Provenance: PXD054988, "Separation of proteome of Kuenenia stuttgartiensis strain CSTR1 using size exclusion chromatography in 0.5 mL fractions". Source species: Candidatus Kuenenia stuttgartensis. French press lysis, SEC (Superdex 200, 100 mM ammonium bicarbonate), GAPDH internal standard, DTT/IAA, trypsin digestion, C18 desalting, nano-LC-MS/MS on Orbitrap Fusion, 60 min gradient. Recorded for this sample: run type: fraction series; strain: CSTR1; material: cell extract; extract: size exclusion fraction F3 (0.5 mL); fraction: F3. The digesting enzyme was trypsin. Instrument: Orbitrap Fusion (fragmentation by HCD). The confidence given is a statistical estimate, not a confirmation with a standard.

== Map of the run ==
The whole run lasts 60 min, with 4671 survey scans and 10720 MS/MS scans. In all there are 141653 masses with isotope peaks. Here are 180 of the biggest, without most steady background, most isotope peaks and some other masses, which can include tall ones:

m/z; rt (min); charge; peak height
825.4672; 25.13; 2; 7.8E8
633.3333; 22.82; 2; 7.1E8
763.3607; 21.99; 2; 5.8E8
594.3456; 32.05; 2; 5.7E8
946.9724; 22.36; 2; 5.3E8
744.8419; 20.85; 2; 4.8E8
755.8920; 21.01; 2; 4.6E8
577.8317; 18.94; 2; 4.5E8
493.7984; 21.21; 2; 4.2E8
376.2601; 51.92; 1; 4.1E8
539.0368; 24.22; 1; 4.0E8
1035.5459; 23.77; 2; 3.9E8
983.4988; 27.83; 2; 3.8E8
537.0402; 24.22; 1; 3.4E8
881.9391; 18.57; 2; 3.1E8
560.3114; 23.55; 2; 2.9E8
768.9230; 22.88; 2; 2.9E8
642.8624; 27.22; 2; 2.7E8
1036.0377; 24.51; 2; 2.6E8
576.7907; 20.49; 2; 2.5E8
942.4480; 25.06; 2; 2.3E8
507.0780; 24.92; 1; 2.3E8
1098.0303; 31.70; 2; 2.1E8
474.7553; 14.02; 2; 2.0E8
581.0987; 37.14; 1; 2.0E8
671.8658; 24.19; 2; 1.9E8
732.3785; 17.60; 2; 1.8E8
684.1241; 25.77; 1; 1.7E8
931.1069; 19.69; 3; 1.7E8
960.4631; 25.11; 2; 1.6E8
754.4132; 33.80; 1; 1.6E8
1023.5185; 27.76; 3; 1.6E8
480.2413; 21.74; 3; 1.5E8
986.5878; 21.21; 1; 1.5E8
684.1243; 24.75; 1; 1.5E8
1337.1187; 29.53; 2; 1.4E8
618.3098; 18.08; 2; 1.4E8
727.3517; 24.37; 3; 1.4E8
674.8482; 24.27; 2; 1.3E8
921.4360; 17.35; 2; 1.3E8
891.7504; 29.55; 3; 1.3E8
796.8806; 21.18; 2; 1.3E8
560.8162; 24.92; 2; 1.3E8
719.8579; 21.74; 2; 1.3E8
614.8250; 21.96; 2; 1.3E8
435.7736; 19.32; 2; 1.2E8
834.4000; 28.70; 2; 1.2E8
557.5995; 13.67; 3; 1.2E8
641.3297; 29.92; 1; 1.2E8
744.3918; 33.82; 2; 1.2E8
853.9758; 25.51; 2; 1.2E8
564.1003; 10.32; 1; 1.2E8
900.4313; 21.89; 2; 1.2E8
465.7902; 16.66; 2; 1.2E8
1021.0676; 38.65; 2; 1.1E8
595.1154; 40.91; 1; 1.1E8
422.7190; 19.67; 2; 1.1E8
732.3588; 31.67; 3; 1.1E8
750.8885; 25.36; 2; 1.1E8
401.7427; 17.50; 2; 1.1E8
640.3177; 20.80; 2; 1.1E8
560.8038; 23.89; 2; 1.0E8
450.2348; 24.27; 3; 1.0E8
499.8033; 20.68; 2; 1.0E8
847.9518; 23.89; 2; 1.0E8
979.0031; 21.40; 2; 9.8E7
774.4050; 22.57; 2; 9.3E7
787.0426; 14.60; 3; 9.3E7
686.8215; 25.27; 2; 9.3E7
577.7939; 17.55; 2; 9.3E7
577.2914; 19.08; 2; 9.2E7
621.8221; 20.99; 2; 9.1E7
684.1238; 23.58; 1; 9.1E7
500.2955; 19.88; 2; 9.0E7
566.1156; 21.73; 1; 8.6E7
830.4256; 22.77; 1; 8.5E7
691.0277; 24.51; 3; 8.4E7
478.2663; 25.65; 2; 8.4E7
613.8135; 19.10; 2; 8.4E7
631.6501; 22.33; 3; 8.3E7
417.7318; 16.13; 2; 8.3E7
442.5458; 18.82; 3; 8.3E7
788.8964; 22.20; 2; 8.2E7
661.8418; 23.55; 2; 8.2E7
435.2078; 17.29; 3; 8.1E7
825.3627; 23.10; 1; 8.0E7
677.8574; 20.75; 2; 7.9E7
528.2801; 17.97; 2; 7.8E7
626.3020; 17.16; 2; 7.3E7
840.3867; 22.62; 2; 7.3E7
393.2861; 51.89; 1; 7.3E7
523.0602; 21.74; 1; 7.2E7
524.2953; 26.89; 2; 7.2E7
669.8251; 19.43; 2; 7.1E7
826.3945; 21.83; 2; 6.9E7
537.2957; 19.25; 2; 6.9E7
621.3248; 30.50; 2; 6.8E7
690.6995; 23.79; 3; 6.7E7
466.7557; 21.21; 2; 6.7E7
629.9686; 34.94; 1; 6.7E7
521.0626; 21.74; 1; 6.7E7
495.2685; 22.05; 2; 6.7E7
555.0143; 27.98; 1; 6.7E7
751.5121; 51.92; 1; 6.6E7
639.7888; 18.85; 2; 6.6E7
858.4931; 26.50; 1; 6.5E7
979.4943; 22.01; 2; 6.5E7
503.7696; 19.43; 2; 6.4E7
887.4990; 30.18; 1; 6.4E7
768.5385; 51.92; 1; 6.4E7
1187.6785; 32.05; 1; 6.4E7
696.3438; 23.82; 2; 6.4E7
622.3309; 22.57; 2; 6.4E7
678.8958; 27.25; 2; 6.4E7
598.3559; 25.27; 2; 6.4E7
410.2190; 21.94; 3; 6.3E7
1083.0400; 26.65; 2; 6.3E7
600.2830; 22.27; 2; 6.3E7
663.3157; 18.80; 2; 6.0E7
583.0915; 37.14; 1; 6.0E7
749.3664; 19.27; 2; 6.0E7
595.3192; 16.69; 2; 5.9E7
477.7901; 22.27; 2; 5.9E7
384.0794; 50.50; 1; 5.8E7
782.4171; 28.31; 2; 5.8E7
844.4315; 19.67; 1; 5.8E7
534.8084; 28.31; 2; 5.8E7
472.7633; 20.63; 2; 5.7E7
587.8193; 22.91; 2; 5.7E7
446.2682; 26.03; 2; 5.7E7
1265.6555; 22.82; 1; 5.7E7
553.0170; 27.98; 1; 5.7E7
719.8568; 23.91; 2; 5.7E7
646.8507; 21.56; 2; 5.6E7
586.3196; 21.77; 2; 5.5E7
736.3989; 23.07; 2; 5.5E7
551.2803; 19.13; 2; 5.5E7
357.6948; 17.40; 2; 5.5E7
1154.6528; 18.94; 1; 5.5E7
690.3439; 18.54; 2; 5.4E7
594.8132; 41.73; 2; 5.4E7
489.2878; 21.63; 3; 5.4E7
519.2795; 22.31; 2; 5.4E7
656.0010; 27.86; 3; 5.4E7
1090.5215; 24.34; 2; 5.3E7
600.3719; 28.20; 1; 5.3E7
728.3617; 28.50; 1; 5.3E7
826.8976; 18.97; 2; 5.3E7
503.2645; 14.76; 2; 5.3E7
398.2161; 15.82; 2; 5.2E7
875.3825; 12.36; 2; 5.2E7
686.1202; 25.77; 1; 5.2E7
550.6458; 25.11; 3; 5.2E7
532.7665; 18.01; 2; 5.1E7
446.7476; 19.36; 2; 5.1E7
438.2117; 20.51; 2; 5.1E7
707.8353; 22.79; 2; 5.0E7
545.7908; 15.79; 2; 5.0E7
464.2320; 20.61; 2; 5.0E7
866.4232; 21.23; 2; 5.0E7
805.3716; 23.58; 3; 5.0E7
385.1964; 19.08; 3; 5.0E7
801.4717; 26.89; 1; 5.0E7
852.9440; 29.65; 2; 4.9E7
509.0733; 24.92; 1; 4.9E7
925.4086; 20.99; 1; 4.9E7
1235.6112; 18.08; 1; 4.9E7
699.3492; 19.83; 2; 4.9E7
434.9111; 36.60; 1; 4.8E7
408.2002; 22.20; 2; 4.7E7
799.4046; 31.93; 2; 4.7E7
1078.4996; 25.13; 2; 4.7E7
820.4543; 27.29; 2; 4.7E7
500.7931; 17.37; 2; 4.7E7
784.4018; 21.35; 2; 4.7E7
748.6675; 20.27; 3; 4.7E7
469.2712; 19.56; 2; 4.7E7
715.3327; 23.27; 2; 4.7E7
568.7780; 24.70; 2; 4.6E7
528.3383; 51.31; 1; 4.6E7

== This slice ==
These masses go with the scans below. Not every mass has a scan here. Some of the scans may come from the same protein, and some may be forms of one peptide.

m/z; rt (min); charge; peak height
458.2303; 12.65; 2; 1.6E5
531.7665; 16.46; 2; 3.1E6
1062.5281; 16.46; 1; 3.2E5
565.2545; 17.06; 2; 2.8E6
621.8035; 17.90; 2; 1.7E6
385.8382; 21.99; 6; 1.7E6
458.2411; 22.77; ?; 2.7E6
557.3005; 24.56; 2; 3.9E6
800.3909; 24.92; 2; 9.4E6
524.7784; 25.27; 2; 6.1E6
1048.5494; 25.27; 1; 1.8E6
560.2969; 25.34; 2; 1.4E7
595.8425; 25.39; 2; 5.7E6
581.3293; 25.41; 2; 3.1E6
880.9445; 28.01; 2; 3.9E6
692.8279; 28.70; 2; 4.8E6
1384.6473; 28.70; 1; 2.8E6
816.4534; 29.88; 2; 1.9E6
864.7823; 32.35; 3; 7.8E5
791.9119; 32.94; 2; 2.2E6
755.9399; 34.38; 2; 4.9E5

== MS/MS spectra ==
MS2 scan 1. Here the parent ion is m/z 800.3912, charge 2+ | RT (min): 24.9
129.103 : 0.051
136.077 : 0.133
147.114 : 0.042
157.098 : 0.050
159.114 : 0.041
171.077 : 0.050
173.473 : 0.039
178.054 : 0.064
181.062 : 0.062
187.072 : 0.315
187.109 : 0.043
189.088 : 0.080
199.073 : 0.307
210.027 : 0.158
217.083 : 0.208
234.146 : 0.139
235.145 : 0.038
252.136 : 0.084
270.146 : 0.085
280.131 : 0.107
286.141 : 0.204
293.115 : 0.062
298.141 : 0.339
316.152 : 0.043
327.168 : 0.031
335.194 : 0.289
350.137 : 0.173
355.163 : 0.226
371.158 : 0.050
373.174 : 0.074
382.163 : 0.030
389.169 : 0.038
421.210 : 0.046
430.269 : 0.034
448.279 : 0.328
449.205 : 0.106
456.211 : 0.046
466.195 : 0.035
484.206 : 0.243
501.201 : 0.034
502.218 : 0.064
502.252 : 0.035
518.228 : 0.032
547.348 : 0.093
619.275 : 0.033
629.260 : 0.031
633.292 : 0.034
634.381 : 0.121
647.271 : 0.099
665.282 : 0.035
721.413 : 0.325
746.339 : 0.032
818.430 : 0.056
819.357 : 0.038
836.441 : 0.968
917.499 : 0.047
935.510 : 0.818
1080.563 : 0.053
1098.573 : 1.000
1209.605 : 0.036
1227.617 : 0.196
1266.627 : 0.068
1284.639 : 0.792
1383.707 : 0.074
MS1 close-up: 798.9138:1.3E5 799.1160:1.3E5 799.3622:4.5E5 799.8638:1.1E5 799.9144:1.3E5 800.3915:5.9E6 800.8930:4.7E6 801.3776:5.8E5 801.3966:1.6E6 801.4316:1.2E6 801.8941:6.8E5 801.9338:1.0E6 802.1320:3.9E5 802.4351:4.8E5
Candidate peptides:
1. ESVGEYVDSSVLTSK - 0.99
Peak assignments: y1 147.114; y2 234.146; y3 335.194; y4 448.279; y5 547.348; y6 634.381; y7 721.413; y8 836.441; y9 935.510; y10 1098.573; y11 1227.617; y12 1284.639; y13 1383.707; b2 217.083; b3 316.152; b4 373.174; b5 502.218; b6 665.282; y1-H2O 129.103; y4-H2O 430.269; y8-H2O 818.430; y9-H2O 917.499; y10-H2O 1080.563; y11-H2O 1209.605; y12-H2O 1266.627; b2-H2O 199.073; b3-H2O 298.141; b4-H2O 355.163; b5-H2O 484.206; b6-H2O 647.271; b7-H2O 746.339; a2 189.088; internal-VG 157.098; internal-SV-CO 159.114; internal-GE 187.072; internal-SV 187.109; internal-VGE 286.141; internal-EY 293.115; internal-GEY 350.137; internal-VDSS 389.169; internal-VGEY 449.205; imm Y 136.077

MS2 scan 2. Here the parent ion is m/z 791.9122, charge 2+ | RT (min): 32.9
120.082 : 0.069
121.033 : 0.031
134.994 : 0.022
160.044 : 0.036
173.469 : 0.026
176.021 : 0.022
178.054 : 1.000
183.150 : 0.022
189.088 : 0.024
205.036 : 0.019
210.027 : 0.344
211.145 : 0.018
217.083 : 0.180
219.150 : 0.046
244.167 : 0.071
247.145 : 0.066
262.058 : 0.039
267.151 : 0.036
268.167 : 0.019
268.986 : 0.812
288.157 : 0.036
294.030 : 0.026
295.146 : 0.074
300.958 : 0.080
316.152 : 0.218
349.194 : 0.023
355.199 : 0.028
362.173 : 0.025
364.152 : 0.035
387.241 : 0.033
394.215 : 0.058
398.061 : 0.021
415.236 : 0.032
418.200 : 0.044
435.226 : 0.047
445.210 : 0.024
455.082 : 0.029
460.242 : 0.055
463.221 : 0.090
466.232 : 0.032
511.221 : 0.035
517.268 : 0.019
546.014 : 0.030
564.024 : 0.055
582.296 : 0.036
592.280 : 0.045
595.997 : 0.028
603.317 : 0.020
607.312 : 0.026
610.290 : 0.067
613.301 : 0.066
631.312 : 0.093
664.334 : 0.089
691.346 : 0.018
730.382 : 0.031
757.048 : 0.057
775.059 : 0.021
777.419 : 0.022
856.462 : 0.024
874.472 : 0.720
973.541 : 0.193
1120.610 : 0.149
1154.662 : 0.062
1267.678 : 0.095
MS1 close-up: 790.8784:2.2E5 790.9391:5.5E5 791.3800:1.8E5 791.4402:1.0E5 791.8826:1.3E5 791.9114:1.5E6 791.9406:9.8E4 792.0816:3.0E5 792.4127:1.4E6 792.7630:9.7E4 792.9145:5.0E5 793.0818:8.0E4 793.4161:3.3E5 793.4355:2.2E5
Candidate peptides:
1. TDVFFVPIGFSEPK - 0.99
Peak assignments: y2 244.167; y4 460.242; y5 607.312; y6 664.334; y7 777.419; y8 874.472; y9 973.541; y10 1120.610; y11 1267.678; b2 217.083; b3 316.152; b4 463.221; b5 610.290; y3-H2O 355.199; y8-H2O 856.462; b4-H2O 445.210; b5-H2O 592.280; b6-H2O 691.346; a2 189.088; a3 288.157; a4 435.226; a5 582.296; internal-PIG 268.167; internal-DVF 362.173; internal-FSE 364.152; internal-VFF 394.215; internal-PIGF 415.236; internal-PIGFSE 631.312; imm F 120.082

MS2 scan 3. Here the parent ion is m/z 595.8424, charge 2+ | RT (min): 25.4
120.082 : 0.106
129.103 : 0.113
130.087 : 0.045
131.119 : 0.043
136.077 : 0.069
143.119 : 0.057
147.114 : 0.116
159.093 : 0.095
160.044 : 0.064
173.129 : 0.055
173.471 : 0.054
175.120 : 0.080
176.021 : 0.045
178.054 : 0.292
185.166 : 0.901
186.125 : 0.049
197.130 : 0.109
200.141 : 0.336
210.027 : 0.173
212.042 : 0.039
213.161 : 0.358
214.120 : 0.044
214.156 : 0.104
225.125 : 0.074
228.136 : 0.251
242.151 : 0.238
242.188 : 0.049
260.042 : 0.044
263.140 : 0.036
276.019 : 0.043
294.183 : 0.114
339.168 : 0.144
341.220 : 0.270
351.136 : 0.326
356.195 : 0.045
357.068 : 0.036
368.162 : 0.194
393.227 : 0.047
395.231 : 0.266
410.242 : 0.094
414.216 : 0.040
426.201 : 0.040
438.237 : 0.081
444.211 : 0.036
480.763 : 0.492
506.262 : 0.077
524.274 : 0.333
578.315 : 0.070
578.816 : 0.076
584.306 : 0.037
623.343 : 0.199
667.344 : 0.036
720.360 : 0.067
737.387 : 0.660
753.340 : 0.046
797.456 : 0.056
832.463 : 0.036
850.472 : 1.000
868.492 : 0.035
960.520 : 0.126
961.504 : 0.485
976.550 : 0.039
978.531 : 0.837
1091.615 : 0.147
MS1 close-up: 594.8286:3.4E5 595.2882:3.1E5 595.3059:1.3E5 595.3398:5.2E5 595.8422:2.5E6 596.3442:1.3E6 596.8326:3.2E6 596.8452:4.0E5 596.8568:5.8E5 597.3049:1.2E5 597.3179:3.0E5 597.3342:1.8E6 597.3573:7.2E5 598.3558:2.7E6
Candidate peptides:
1. VLQINVETFK - 0.99
Peak assignments: y1 147.114; y2 294.183; y3 395.231; y4 524.274; y5 623.343; y6 737.387; y7 850.472; y8 978.531; y9 1091.615; b2 213.161; b3 341.220; y1-H2O 129.103; y1-NH3 130.087; y4-H2O 506.262; y6-NH3 720.360; y7-H2O 832.463; y8-H2O 960.520; y8-NH3 961.504; y8-H2O++ 480.763; a2 185.166; internal-NV-CO 186.125; internal-IN-CO 200.141; internal-NV 214.120; internal-LQ-CO 214.156; internal-IN 228.136; internal-LQ 242.151; internal-QIN 356.195; internal-NVET 444.211; imm F 120.082

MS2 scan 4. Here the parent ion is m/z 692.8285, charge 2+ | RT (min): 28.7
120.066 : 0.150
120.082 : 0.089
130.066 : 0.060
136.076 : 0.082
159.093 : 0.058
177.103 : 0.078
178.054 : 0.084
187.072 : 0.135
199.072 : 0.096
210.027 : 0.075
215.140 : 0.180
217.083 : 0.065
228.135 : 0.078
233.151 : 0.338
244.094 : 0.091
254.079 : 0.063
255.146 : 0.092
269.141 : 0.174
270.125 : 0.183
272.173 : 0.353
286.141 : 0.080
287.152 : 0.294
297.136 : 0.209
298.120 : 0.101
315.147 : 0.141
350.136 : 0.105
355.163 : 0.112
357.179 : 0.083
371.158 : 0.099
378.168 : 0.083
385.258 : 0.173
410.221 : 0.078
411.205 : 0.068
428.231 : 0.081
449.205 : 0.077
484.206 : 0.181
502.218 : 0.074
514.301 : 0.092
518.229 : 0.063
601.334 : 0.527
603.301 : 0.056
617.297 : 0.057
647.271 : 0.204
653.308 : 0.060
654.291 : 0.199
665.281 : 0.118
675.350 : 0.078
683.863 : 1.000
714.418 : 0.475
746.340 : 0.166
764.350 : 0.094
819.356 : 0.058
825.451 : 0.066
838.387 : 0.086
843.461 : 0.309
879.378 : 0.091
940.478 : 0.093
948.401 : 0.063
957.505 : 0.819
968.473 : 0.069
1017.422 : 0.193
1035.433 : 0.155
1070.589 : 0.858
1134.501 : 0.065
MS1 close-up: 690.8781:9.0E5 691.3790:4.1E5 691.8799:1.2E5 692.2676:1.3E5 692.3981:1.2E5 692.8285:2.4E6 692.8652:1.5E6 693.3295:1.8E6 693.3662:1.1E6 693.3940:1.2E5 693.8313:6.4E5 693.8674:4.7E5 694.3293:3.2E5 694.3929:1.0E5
Against scan 1, the neutral mass is about 215.13 Da lighter. Recurring here: scan 1's b2, b5 and b6. Moved by the same mass: scan 1's y3 to 120.066 (y1 here), y4 to 233.151 (y2 here).
Candidate peptides:
1. ESVGEYVDSSVLT - 0.99
Peak assignments: y1 120.066; y2 233.151; b2 217.083; b5 502.218; b6 665.281; b7 764.350; b8 879.378; y2-H2O 215.140; y6-H2O 603.301; b2-H2O 199.072; b4-H2O 355.163; b5-H2O 484.206; b6-H2O 647.271; b7-H2O 746.340; b9-H2O 948.401; b10-H2O 1035.433; b11-H2O 1134.501; internal-VGE 286.141; internal-GEY 350.136; internal-YVD 378.168; internal-VGEY 449.205; imm Y 136.076

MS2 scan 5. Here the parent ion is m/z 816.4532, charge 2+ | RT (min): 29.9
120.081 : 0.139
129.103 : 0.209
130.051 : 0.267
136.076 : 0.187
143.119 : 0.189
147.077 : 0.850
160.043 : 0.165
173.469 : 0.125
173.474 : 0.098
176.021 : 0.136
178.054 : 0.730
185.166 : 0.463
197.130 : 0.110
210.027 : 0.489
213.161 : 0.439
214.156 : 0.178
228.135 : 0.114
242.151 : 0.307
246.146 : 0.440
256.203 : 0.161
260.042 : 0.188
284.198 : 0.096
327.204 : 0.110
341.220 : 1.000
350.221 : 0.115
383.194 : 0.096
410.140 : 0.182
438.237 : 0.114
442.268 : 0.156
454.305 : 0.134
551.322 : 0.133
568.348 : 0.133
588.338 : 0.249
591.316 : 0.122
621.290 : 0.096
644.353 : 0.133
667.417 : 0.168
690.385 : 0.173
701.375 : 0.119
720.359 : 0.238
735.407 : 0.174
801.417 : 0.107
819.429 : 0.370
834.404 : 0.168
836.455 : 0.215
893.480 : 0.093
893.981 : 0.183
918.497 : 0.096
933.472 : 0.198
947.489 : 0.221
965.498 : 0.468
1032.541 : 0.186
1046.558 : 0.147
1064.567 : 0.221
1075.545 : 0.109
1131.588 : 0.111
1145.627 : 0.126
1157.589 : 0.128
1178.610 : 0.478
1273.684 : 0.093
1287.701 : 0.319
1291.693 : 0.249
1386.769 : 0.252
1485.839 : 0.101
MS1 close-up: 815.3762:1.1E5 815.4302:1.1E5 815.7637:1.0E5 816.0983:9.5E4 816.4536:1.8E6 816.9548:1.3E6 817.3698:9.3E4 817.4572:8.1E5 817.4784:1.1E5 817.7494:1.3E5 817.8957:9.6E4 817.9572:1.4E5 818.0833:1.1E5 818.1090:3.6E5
Against scan 3, the neutral mass is about 441.22 Da heavier. Shared peaks include scan 3's b2 and b3. Shifted by that mass: scan 3's y1 to 588.338 (y5 here), y2 to 735.407 (y6 here), y3 to 836.455 (y7 here), y4 to 965.498 (y8 here), y5 to 1064.567 (y9 here).
Candidate peptides:
1. VLQINVETFKDVVQ - 0.99
Peak assignments: y1 147.077; y2 246.146; y5 588.338; y6 735.407; y7 836.455; y8 965.498; y9 1064.567; y10 1178.610; y11 1291.693; b2 213.161; b3 341.220; b4 454.305; b5 568.348; b6 667.417; b11 1287.701; b11++ 644.353; b12 1386.769; b13 1485.839; y1-NH3 130.051; y2-H2O 228.135; y3-H2O 327.204; y7-NH3 819.429; y8-H2O 947.489; y9-H2O 1046.558; y11-H2O 1273.684; y12-H2O++ 701.375; b5-NH3 551.322; a2 185.166; internal-LQ-CO 214.156; internal-LQ 242.151; internal-KDVV 442.268; imm F 120.081

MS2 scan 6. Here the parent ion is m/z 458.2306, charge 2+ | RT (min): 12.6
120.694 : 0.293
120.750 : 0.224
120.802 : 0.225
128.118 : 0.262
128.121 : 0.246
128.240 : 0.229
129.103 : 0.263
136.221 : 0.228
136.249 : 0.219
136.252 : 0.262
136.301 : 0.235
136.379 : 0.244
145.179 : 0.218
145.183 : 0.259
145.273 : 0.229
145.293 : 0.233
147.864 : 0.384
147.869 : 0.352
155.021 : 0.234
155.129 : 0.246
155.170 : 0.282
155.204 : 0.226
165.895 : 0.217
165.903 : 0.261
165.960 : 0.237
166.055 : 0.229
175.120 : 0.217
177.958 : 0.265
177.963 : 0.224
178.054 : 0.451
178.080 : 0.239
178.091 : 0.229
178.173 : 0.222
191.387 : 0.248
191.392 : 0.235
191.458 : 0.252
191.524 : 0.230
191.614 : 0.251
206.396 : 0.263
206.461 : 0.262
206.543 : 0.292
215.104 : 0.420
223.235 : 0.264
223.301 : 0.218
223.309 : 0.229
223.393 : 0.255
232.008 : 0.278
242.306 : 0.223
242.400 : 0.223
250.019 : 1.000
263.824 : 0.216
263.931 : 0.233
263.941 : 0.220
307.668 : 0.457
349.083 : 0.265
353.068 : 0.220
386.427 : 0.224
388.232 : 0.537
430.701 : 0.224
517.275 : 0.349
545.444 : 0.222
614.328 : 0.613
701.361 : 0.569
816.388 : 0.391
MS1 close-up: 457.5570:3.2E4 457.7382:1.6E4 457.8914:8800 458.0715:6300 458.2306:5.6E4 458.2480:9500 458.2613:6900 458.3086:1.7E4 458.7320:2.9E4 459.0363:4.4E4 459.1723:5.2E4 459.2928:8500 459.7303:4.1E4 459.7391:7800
Candidate peptides:
1. VDSPEAAAR - 0.99
Peak assignments: y1 175.120; y4 388.232; y5 517.275; y6 614.328; y6++ 307.668; y7 701.361; y8 816.388; b2 215.104

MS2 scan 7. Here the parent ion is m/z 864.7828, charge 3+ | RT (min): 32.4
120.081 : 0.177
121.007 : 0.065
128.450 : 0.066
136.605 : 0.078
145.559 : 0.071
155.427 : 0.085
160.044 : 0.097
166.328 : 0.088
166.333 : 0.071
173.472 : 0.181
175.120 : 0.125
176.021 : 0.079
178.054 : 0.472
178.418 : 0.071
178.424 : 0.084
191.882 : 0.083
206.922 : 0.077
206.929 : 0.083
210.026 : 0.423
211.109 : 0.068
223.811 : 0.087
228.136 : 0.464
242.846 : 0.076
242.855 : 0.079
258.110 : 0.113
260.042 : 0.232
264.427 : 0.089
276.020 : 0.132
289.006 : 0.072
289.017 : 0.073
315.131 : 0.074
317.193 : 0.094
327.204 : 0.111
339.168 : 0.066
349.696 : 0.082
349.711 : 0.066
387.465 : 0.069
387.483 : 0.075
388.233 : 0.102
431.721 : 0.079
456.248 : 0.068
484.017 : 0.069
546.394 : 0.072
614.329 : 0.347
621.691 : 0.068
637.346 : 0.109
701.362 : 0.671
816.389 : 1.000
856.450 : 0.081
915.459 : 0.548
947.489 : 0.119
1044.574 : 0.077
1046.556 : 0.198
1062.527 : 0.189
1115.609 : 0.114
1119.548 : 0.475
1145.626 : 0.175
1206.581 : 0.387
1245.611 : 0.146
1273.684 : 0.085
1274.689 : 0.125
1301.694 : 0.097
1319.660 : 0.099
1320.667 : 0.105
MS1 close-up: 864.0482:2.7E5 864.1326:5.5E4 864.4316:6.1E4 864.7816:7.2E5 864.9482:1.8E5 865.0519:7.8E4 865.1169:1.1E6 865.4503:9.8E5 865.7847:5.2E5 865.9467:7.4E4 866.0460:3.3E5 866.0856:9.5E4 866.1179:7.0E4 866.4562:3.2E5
Compared with scan 6, this peptide measures about 1676.88 Da heavier. Shared peaks include scan 6's y1, y4, y6, y7 and y8.
Candidate peptides:
1. INVETFKDVVQLSGFVDSPEAAAR - 0.99
Peak assignments: y1 175.120; y3 317.193; y4 388.233; y6 614.329; y7 701.362; y8 816.389; y9 915.459; y10 1062.527; y11 1119.548; y12 1206.581; y13 1319.660; b2 228.136; b3 327.204; b4 456.248; b8 947.489; b9 1046.556; b10 1145.626; b11 1273.684; b11++ 637.346; b2-NH3 211.109; imm F 120.081; b11 isotope 1274.689; y13 isotope 1320.667

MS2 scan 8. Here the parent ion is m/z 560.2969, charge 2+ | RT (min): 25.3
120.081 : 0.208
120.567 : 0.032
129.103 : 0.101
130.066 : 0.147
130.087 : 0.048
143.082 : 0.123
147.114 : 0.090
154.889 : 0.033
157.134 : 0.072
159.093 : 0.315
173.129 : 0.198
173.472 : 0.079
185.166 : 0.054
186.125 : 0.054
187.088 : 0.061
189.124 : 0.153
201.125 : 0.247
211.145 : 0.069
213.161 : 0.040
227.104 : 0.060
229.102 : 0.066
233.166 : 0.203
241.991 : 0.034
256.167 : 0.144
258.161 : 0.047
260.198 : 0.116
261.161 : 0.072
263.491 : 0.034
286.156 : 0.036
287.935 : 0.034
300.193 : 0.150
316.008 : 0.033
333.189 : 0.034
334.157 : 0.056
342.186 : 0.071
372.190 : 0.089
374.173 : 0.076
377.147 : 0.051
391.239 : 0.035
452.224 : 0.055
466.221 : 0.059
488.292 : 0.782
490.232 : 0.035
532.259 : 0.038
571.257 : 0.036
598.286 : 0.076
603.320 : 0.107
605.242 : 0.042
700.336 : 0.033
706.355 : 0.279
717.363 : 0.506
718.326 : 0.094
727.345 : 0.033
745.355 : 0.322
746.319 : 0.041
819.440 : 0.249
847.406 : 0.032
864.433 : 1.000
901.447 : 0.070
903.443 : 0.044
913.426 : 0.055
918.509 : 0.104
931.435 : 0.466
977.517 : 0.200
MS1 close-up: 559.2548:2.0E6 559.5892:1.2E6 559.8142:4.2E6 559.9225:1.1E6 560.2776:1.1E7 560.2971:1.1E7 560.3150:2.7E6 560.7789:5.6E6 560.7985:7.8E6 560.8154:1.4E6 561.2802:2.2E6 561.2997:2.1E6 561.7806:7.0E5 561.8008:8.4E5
Candidate peptides:
1. AAIFNDPMLK - 0.99
Peak assignments: y1 147.114; y2 260.198; y3 391.239; y4 488.292; y5 603.320; y6 717.363; y7 864.433; y8 977.517; b2 143.082; b3 256.167; y1-H2O 129.103; y1-NH3 130.087; y6-NH3 700.336; y7-NH3 847.406; internal-PM 229.102; internal-IF-CO 233.166; internal-IF 261.161; internal-PML 342.186; internal-FND 377.147; internal-IFND 490.232; imm F 120.081

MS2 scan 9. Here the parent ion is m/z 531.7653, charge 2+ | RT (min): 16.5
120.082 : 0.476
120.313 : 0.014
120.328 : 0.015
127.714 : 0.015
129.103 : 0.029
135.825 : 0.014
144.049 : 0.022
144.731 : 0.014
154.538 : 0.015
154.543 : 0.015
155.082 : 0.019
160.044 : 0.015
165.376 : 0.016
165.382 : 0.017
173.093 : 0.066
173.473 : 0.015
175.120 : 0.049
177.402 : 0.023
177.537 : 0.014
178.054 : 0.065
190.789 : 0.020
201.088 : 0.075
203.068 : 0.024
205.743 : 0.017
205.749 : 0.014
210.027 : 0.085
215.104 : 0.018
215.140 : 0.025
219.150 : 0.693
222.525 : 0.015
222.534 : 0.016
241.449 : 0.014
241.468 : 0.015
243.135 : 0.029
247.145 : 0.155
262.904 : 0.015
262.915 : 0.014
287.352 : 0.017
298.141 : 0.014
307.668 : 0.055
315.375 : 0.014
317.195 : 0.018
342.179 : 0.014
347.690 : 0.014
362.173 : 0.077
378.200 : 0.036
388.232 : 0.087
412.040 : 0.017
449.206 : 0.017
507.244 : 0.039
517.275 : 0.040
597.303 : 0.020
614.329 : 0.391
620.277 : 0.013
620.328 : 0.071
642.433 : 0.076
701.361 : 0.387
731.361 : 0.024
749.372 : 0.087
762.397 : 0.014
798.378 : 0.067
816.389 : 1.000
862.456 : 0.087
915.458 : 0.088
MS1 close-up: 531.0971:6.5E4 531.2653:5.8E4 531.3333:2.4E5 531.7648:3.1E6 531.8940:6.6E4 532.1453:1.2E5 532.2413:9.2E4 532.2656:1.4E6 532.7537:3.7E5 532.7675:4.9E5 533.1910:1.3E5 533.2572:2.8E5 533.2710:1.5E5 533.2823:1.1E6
Relative to scan 6, the neutral mass is about 147.07 Da heavier. The peaks in common include that scan's y1, y4, y5, y6, y6++, y7 and y8. Moved by the same mass: that scan's b2 to 362.173 (b3 here).
Candidate peptides:
1. FVDSPEAAAR - 0.99
Peak assignments: y1 175.120; y3 317.195; y4 388.232; y5 517.275; y6 614.329; y6++ 307.668; y7 701.361; y8 816.389; y9 915.458; b2 247.145; b3 362.173; b4 449.206; y6-NH3 597.303; y7-H2O++ 342.179; y8-H2O 798.378; a2 219.150; internal-EA-CO 173.093; internal-EA 201.088; internal-DS 203.068; internal-VD 215.104; internal-PEA 298.141; imm F 120.082

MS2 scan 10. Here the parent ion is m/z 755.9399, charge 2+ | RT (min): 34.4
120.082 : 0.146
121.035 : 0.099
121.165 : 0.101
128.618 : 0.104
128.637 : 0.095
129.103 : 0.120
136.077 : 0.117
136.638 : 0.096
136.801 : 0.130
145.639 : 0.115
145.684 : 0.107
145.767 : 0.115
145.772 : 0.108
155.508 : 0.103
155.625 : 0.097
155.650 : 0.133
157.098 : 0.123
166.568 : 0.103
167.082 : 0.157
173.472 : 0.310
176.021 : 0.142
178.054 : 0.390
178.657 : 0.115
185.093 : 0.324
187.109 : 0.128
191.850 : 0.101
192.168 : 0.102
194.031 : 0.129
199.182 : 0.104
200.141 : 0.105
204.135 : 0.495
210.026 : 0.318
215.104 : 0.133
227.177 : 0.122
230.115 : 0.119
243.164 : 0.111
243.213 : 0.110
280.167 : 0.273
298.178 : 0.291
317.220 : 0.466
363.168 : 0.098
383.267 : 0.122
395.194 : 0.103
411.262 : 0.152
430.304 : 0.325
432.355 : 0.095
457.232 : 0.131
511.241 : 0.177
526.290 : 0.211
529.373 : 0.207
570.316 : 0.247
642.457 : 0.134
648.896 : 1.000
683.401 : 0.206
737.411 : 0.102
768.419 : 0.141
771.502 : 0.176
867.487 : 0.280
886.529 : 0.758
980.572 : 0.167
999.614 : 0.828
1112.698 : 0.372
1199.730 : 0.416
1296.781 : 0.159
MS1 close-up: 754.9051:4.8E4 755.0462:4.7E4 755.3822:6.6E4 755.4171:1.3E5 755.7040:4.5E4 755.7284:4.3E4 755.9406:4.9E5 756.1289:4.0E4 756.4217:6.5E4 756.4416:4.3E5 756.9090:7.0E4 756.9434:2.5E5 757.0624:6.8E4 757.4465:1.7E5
Candidate peptides:
1. VDPSLLDEIVIIGK - 0.99
Peak assignments: y2 204.135; y3 317.220; y4 430.304; y5 529.373; y6 642.457; y7 771.502; y8 886.529; y9 999.614; y10 1112.698; y11 1199.730; y12 1296.781; y12++ 648.896; b2 215.104; y1-H2O 129.103; a2 187.109; internal-PS-CO 157.098; internal-PS-H2O 167.082; internal-PS 185.093; internal-LL-CO 199.182; internal-LL 227.177; internal-PSL-H2O 280.167; internal-PSL 298.178; internal-VIIG 383.267; internal-PSLL 411.262; internal-DEIV 457.232; internal-PSLLD 526.290

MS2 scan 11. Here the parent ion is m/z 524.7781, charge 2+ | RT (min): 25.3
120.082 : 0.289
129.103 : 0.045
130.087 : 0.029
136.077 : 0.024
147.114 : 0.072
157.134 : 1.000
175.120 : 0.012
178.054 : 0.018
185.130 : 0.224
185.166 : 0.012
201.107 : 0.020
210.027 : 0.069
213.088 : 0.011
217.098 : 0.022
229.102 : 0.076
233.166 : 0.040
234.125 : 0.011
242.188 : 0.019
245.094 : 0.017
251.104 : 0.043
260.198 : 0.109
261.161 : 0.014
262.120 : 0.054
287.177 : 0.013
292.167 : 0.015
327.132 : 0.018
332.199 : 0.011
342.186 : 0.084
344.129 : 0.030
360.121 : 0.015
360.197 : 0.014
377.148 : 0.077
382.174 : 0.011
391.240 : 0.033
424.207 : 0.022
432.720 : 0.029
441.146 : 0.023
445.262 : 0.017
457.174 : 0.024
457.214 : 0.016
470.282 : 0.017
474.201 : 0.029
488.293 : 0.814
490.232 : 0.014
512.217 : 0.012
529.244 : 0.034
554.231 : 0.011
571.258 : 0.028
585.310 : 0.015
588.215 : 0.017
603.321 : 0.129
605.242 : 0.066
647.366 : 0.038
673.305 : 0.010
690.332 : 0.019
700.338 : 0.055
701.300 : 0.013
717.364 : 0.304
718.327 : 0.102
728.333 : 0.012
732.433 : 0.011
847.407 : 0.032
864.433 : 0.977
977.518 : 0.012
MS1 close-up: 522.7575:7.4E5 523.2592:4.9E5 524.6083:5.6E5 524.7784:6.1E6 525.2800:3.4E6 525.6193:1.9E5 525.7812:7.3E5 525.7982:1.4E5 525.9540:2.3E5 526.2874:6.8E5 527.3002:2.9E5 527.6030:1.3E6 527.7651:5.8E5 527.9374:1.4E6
Compared with scan 8, the neutral mass is about 71.04 Da lighter. The peaks in common include scan 8's y1, y2, y3, y4, y5, y6, y7 and y8. Shifted by that mass: that scan's b3 to 185.130 (b2 here).
Candidate peptides:
1. AIFNDPMLK - 0.99
Peak assignments: y1 147.114; y2 260.198; y3 391.240; y4 488.293; y5 603.321; y6 717.364; y7 864.433; y7++ 432.720; y8 977.518; b2 185.130; b3 332.199; y1-H2O 129.103; y1-NH3 130.087; y2-H2O 242.188; y4-H2O 470.282; y5-H2O 585.310; y6-NH3 700.338; y7-NH3 847.407; y7-NH3++ 424.207; a2 157.134; internal-PM-CO 201.107; internal-DP 213.088; internal-PM 229.102; internal-IF-CO 233.166; internal-FN-CO 234.125; internal-IF 261.161; internal-FN 262.120; internal-NDP 327.132; internal-PML 342.186; internal-DPM 344.129; internal-FND 377.148; internal-DPML 457.214; internal-FNDP 474.201; internal-IFND 490.232; imm F 120.082

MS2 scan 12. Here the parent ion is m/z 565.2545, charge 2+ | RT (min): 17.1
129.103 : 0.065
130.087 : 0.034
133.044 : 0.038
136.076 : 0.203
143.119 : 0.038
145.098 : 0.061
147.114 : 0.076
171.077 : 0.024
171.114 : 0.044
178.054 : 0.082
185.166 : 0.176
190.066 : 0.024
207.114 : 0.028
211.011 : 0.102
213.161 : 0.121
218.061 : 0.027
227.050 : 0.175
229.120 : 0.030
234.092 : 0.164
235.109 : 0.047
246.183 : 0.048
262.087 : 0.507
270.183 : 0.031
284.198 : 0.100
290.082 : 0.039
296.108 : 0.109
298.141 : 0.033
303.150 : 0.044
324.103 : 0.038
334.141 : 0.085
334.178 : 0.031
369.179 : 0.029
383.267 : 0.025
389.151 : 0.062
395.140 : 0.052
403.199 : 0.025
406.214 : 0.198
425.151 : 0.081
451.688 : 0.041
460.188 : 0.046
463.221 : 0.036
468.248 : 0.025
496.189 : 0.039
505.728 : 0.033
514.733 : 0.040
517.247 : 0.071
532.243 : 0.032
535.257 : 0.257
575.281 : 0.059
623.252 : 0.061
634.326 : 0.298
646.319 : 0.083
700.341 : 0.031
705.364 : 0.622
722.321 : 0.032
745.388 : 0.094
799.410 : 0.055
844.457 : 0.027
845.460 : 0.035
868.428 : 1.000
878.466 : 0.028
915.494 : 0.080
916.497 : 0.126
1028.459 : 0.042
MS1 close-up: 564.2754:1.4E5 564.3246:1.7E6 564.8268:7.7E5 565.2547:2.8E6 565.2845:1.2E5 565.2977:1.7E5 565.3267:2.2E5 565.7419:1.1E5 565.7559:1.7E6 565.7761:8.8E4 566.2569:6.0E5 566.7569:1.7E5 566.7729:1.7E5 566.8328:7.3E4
Candidate peptides:
1. TC[+57.0215]YAVEC[+57.0215]VK - 0.99
Peak assignments: y1 147.114; y2 246.183; y3 406.214; y4 535.257; y5 634.326; y6 705.364; y7 868.428; y8 1028.459; y8++ 514.733; b2 262.087; b3 425.151; b4 496.189; y1-H2O 129.103; y1-NH3 130.087; y4-H2O 517.247; y8-H2O++ 505.728; a2 234.092; internal-AV-CO 143.119; internal-AV 171.114; internal-YA-CO 207.114; internal-VE 229.120; internal-YA 235.109; internal-EC[+57.0215] 290.082; internal-C[+57.0215]Y-CO 296.108; internal-C[+57.0215]Y 324.103; internal-YAV 334.178; internal-VEC[+57.0215] 389.151; internal-C[+57.0215]YA 395.140; internal-AVEC[+57.0215] 460.188; internal-YAVE 463.221; imm C(cam) 133.044; imm Y 136.076

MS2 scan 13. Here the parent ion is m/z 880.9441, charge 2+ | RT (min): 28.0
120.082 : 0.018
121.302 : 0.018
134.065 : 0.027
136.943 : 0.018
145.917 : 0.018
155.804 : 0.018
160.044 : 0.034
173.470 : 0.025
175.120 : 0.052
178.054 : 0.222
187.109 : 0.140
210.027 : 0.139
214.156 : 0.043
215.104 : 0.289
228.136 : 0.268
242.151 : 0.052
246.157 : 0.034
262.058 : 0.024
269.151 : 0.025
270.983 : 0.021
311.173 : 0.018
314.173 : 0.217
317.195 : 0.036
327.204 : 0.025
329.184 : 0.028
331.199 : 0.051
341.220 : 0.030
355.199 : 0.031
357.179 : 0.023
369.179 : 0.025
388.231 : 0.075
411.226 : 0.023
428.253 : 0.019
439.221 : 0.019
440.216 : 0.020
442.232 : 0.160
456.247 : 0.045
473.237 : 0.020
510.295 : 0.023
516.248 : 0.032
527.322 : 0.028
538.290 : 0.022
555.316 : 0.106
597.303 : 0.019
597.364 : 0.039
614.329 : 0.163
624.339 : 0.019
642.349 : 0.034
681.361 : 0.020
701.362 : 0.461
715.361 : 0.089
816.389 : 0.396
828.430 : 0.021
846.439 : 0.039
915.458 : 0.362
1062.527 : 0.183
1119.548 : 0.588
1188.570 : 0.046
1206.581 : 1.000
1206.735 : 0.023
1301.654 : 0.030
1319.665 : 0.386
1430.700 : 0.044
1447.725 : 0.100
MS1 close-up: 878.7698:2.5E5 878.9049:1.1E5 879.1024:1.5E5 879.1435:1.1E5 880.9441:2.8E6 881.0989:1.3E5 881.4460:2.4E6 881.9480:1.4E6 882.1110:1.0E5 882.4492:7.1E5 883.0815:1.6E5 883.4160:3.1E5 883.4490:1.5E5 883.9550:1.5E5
Against scan 9, the neutral mass is about 698.36 Da heavier. Recurring here: scan 9's y1, y3, y4, y6, y7, y8 and y9.
Candidate peptides:
1. DVVQLSGFVDSPEAAAR - 0.99
Peak assignments: y1 175.120; y2 246.157; y3 317.195; y4 388.231; y6 614.329; y7 701.362; y8 816.389; y9 915.458; y10 1062.527; y11 1119.548; y12 1206.581; y13 1319.665; y14 1447.725; b2 215.104; b3 314.173; b4 442.232; b5 555.316; b6 642.349; b8 846.439; y6-NH3 597.303; y12-H2O 1188.570; y13-H2O 1301.654; y14-NH3 1430.700; y14-H2O++ 715.361; b5-NH3 538.290; b6-H2O 624.339; b7-H2O 681.361; b8-H2O 828.430; a2 187.109; a5 527.322; internal-QL-CO 214.156; internal-VQ 228.136; internal-QL 242.151; internal-QLS-H2O 311.173; internal-VVQ 327.204; internal-QLS 329.184; internal-VQL 341.220; internal-PEAA 369.179; internal-VQLS 428.253; internal-PEAAA 440.216; imm F 120.082

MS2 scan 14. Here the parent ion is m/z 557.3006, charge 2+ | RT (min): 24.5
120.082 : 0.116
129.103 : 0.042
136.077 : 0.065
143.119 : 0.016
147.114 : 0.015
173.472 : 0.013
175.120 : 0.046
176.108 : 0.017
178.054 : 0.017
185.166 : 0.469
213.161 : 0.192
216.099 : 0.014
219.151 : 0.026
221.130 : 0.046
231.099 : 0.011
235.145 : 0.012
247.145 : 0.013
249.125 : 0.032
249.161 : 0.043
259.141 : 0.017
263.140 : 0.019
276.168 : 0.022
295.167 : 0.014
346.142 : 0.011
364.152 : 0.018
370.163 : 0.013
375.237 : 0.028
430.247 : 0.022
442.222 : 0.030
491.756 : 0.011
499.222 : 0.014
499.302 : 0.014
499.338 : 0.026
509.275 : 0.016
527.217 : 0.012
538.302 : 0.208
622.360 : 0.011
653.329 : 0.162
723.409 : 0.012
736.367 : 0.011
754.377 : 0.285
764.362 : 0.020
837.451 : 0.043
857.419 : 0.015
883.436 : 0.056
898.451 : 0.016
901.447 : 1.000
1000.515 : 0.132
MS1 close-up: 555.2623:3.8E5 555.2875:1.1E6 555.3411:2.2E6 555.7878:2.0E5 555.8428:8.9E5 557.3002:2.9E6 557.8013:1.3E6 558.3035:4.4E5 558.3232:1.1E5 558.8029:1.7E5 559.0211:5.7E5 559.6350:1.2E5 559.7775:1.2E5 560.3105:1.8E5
Candidate peptides:
1. IVFTDYVTR - 0.99
Peak assignments: y1 175.120; y2 276.168; y3 375.237; y4 538.302; y5 653.329; y6 754.377; y7 901.447; y8 1000.515; b2 213.161; y2-NH3 259.141; y6-H2O 736.367; y7-H2O 883.436; y7-H2O++ 442.222; y8-H2O++ 491.756; a2 185.166; internal-VF-CO 219.151; internal-FT-CO 221.130; internal-YV-CO 235.145; internal-VF 247.145; internal-FT 249.125; internal-YV 263.140; internal-FTD-H2O 346.142; internal-FTD 364.152; internal-FTDY 527.217; imm F 120.082; imm Y 136.077

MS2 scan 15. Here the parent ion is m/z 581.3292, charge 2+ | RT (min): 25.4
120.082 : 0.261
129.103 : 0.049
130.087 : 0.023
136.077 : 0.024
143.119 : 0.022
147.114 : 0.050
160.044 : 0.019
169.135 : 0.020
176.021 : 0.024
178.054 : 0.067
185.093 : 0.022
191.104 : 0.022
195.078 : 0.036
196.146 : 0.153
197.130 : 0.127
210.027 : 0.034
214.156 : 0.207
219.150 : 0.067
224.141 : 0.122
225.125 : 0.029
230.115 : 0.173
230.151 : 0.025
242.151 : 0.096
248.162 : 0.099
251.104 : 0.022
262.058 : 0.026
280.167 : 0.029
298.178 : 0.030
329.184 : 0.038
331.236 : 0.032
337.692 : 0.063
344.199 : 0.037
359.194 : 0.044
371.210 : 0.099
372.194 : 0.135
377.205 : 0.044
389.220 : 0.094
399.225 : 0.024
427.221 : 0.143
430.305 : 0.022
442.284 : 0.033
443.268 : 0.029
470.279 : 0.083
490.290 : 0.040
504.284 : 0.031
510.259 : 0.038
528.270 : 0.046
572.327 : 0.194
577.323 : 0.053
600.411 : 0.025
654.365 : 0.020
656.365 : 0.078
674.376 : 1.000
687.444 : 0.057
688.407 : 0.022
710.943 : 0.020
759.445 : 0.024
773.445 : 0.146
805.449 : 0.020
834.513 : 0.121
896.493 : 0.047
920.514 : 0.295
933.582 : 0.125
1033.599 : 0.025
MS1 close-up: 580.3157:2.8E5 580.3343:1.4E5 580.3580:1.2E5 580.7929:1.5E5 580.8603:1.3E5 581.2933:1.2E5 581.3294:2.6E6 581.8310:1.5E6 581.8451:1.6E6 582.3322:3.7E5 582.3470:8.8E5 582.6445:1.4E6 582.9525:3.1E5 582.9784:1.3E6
Candidate peptides:
1. QLFVPSLETK - 0.99
Peak assignments: y1 147.114; y2 248.162; y3 377.205; y4 490.290; y5 577.323; y6 674.376; y6++ 337.692; y7 773.445; y8 920.514; y9 1033.599; b2 242.151; b3 389.220; y1-H2O 129.103; y1-NH3 130.087; y2-H2O 230.151; y3-H2O 359.194; y6-H2O 656.365; b2-H2O 224.141; b2-NH3 225.125; b3-H2O 371.210; b3-NH3 372.194; b4-H2O 470.279; b6-H2O 654.365; b8-H2O 896.493; a2 214.156; p-H2O++ 572.327; internal-VP-CO 169.135; internal-PS 185.093; internal-VP 197.130; internal-PSL-H2O 280.167; internal-PSL 298.178; internal-FVP 344.199; internal-PSLE 427.221; internal-PSLET 528.270; imm F 120.082

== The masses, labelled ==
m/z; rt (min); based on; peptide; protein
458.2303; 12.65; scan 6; VDSPEAAAR; BON domain-containing protein (Q1PYB8)
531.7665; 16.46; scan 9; FVDSPEAAAR; BON domain-containing protein (Q1PYB8)
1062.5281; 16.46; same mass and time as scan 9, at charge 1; FVDSPEAAAR; BON domain-containing protein (Q1PYB8)
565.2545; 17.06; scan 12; TC[+57.0215]YAVEC[+57.0215]VK; PepSY domain-containing protein (Q1PY86)
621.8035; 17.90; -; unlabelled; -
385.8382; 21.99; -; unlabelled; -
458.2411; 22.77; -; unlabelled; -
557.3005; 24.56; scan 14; IVFTDYVTR; Alpha-D-GlcNAc alpha-1,2-L-rhamnosyltransferase (A0A6G7GTG7)
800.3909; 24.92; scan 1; ESVGEYVDSSVLTSK; BON domain-containing protein (Q1PYB8)
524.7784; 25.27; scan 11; AIFNDPMLK; BON domain-containing protein (Q1PYB8)
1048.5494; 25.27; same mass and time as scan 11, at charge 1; AIFNDPMLK; BON domain-containing protein (Q1PYB8)
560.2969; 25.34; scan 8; AAIFNDPMLK; BON domain-containing protein (Q1PYB8)
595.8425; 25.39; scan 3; VLQINVETFK; BON domain-containing protein (Q1PYB8)
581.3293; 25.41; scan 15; QLFVPSLETK; Alpha-D-GlcNAc alpha-1,2-L-rhamnosyltransferase (A0A6G7GTG7)
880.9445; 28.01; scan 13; DVVQLSGFVDSPEAAAR; BON domain-containing protein (Q1PYB8)
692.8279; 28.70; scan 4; ESVGEYVDSSVLT; BON domain-containing protein (Q1PYB8)
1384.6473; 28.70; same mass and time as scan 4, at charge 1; ESVGEYVDSSVLT; BON domain-containing protein (Q1PYB8)
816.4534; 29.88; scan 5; VLQINVETFKDVVQ; BON domain-containing protein (Q1PYB8)
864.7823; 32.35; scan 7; INVETFKDVVQLSGFVDSPEAAAR; BON domain-containing protein (Q1PYB8)
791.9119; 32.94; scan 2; TDVFFVPIGFSEPK; Alpha-D-GlcNAc alpha-1,2-L-rhamnosyltransferase (A0A6G7GTG7)
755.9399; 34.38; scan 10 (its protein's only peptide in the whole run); VDPSLLDEIVIIGK; czcB (rests on one peptide)

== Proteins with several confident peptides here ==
- Scans 1, 3, 4, 5, 6, 7, 8, 9, 11 and 13: 10 peptides of BON domain-containing protein (KsCSTR_11940, Q1PYB8, Kuenenia stuttgartiensis). These scans cover residues 33-47 and 50-86 of its 107 residues.
- Scans 2, 14 and 15: 3 peptides of Alpha-D-GlcNAc alpha-1,2-L-rhamnosyltransferase (KsCSTR_34990, A0A6G7GTG7, Kuenenia stuttgartiensis). These scans cover residues 58-67, 164-177 and 251-259 of its 372 residues.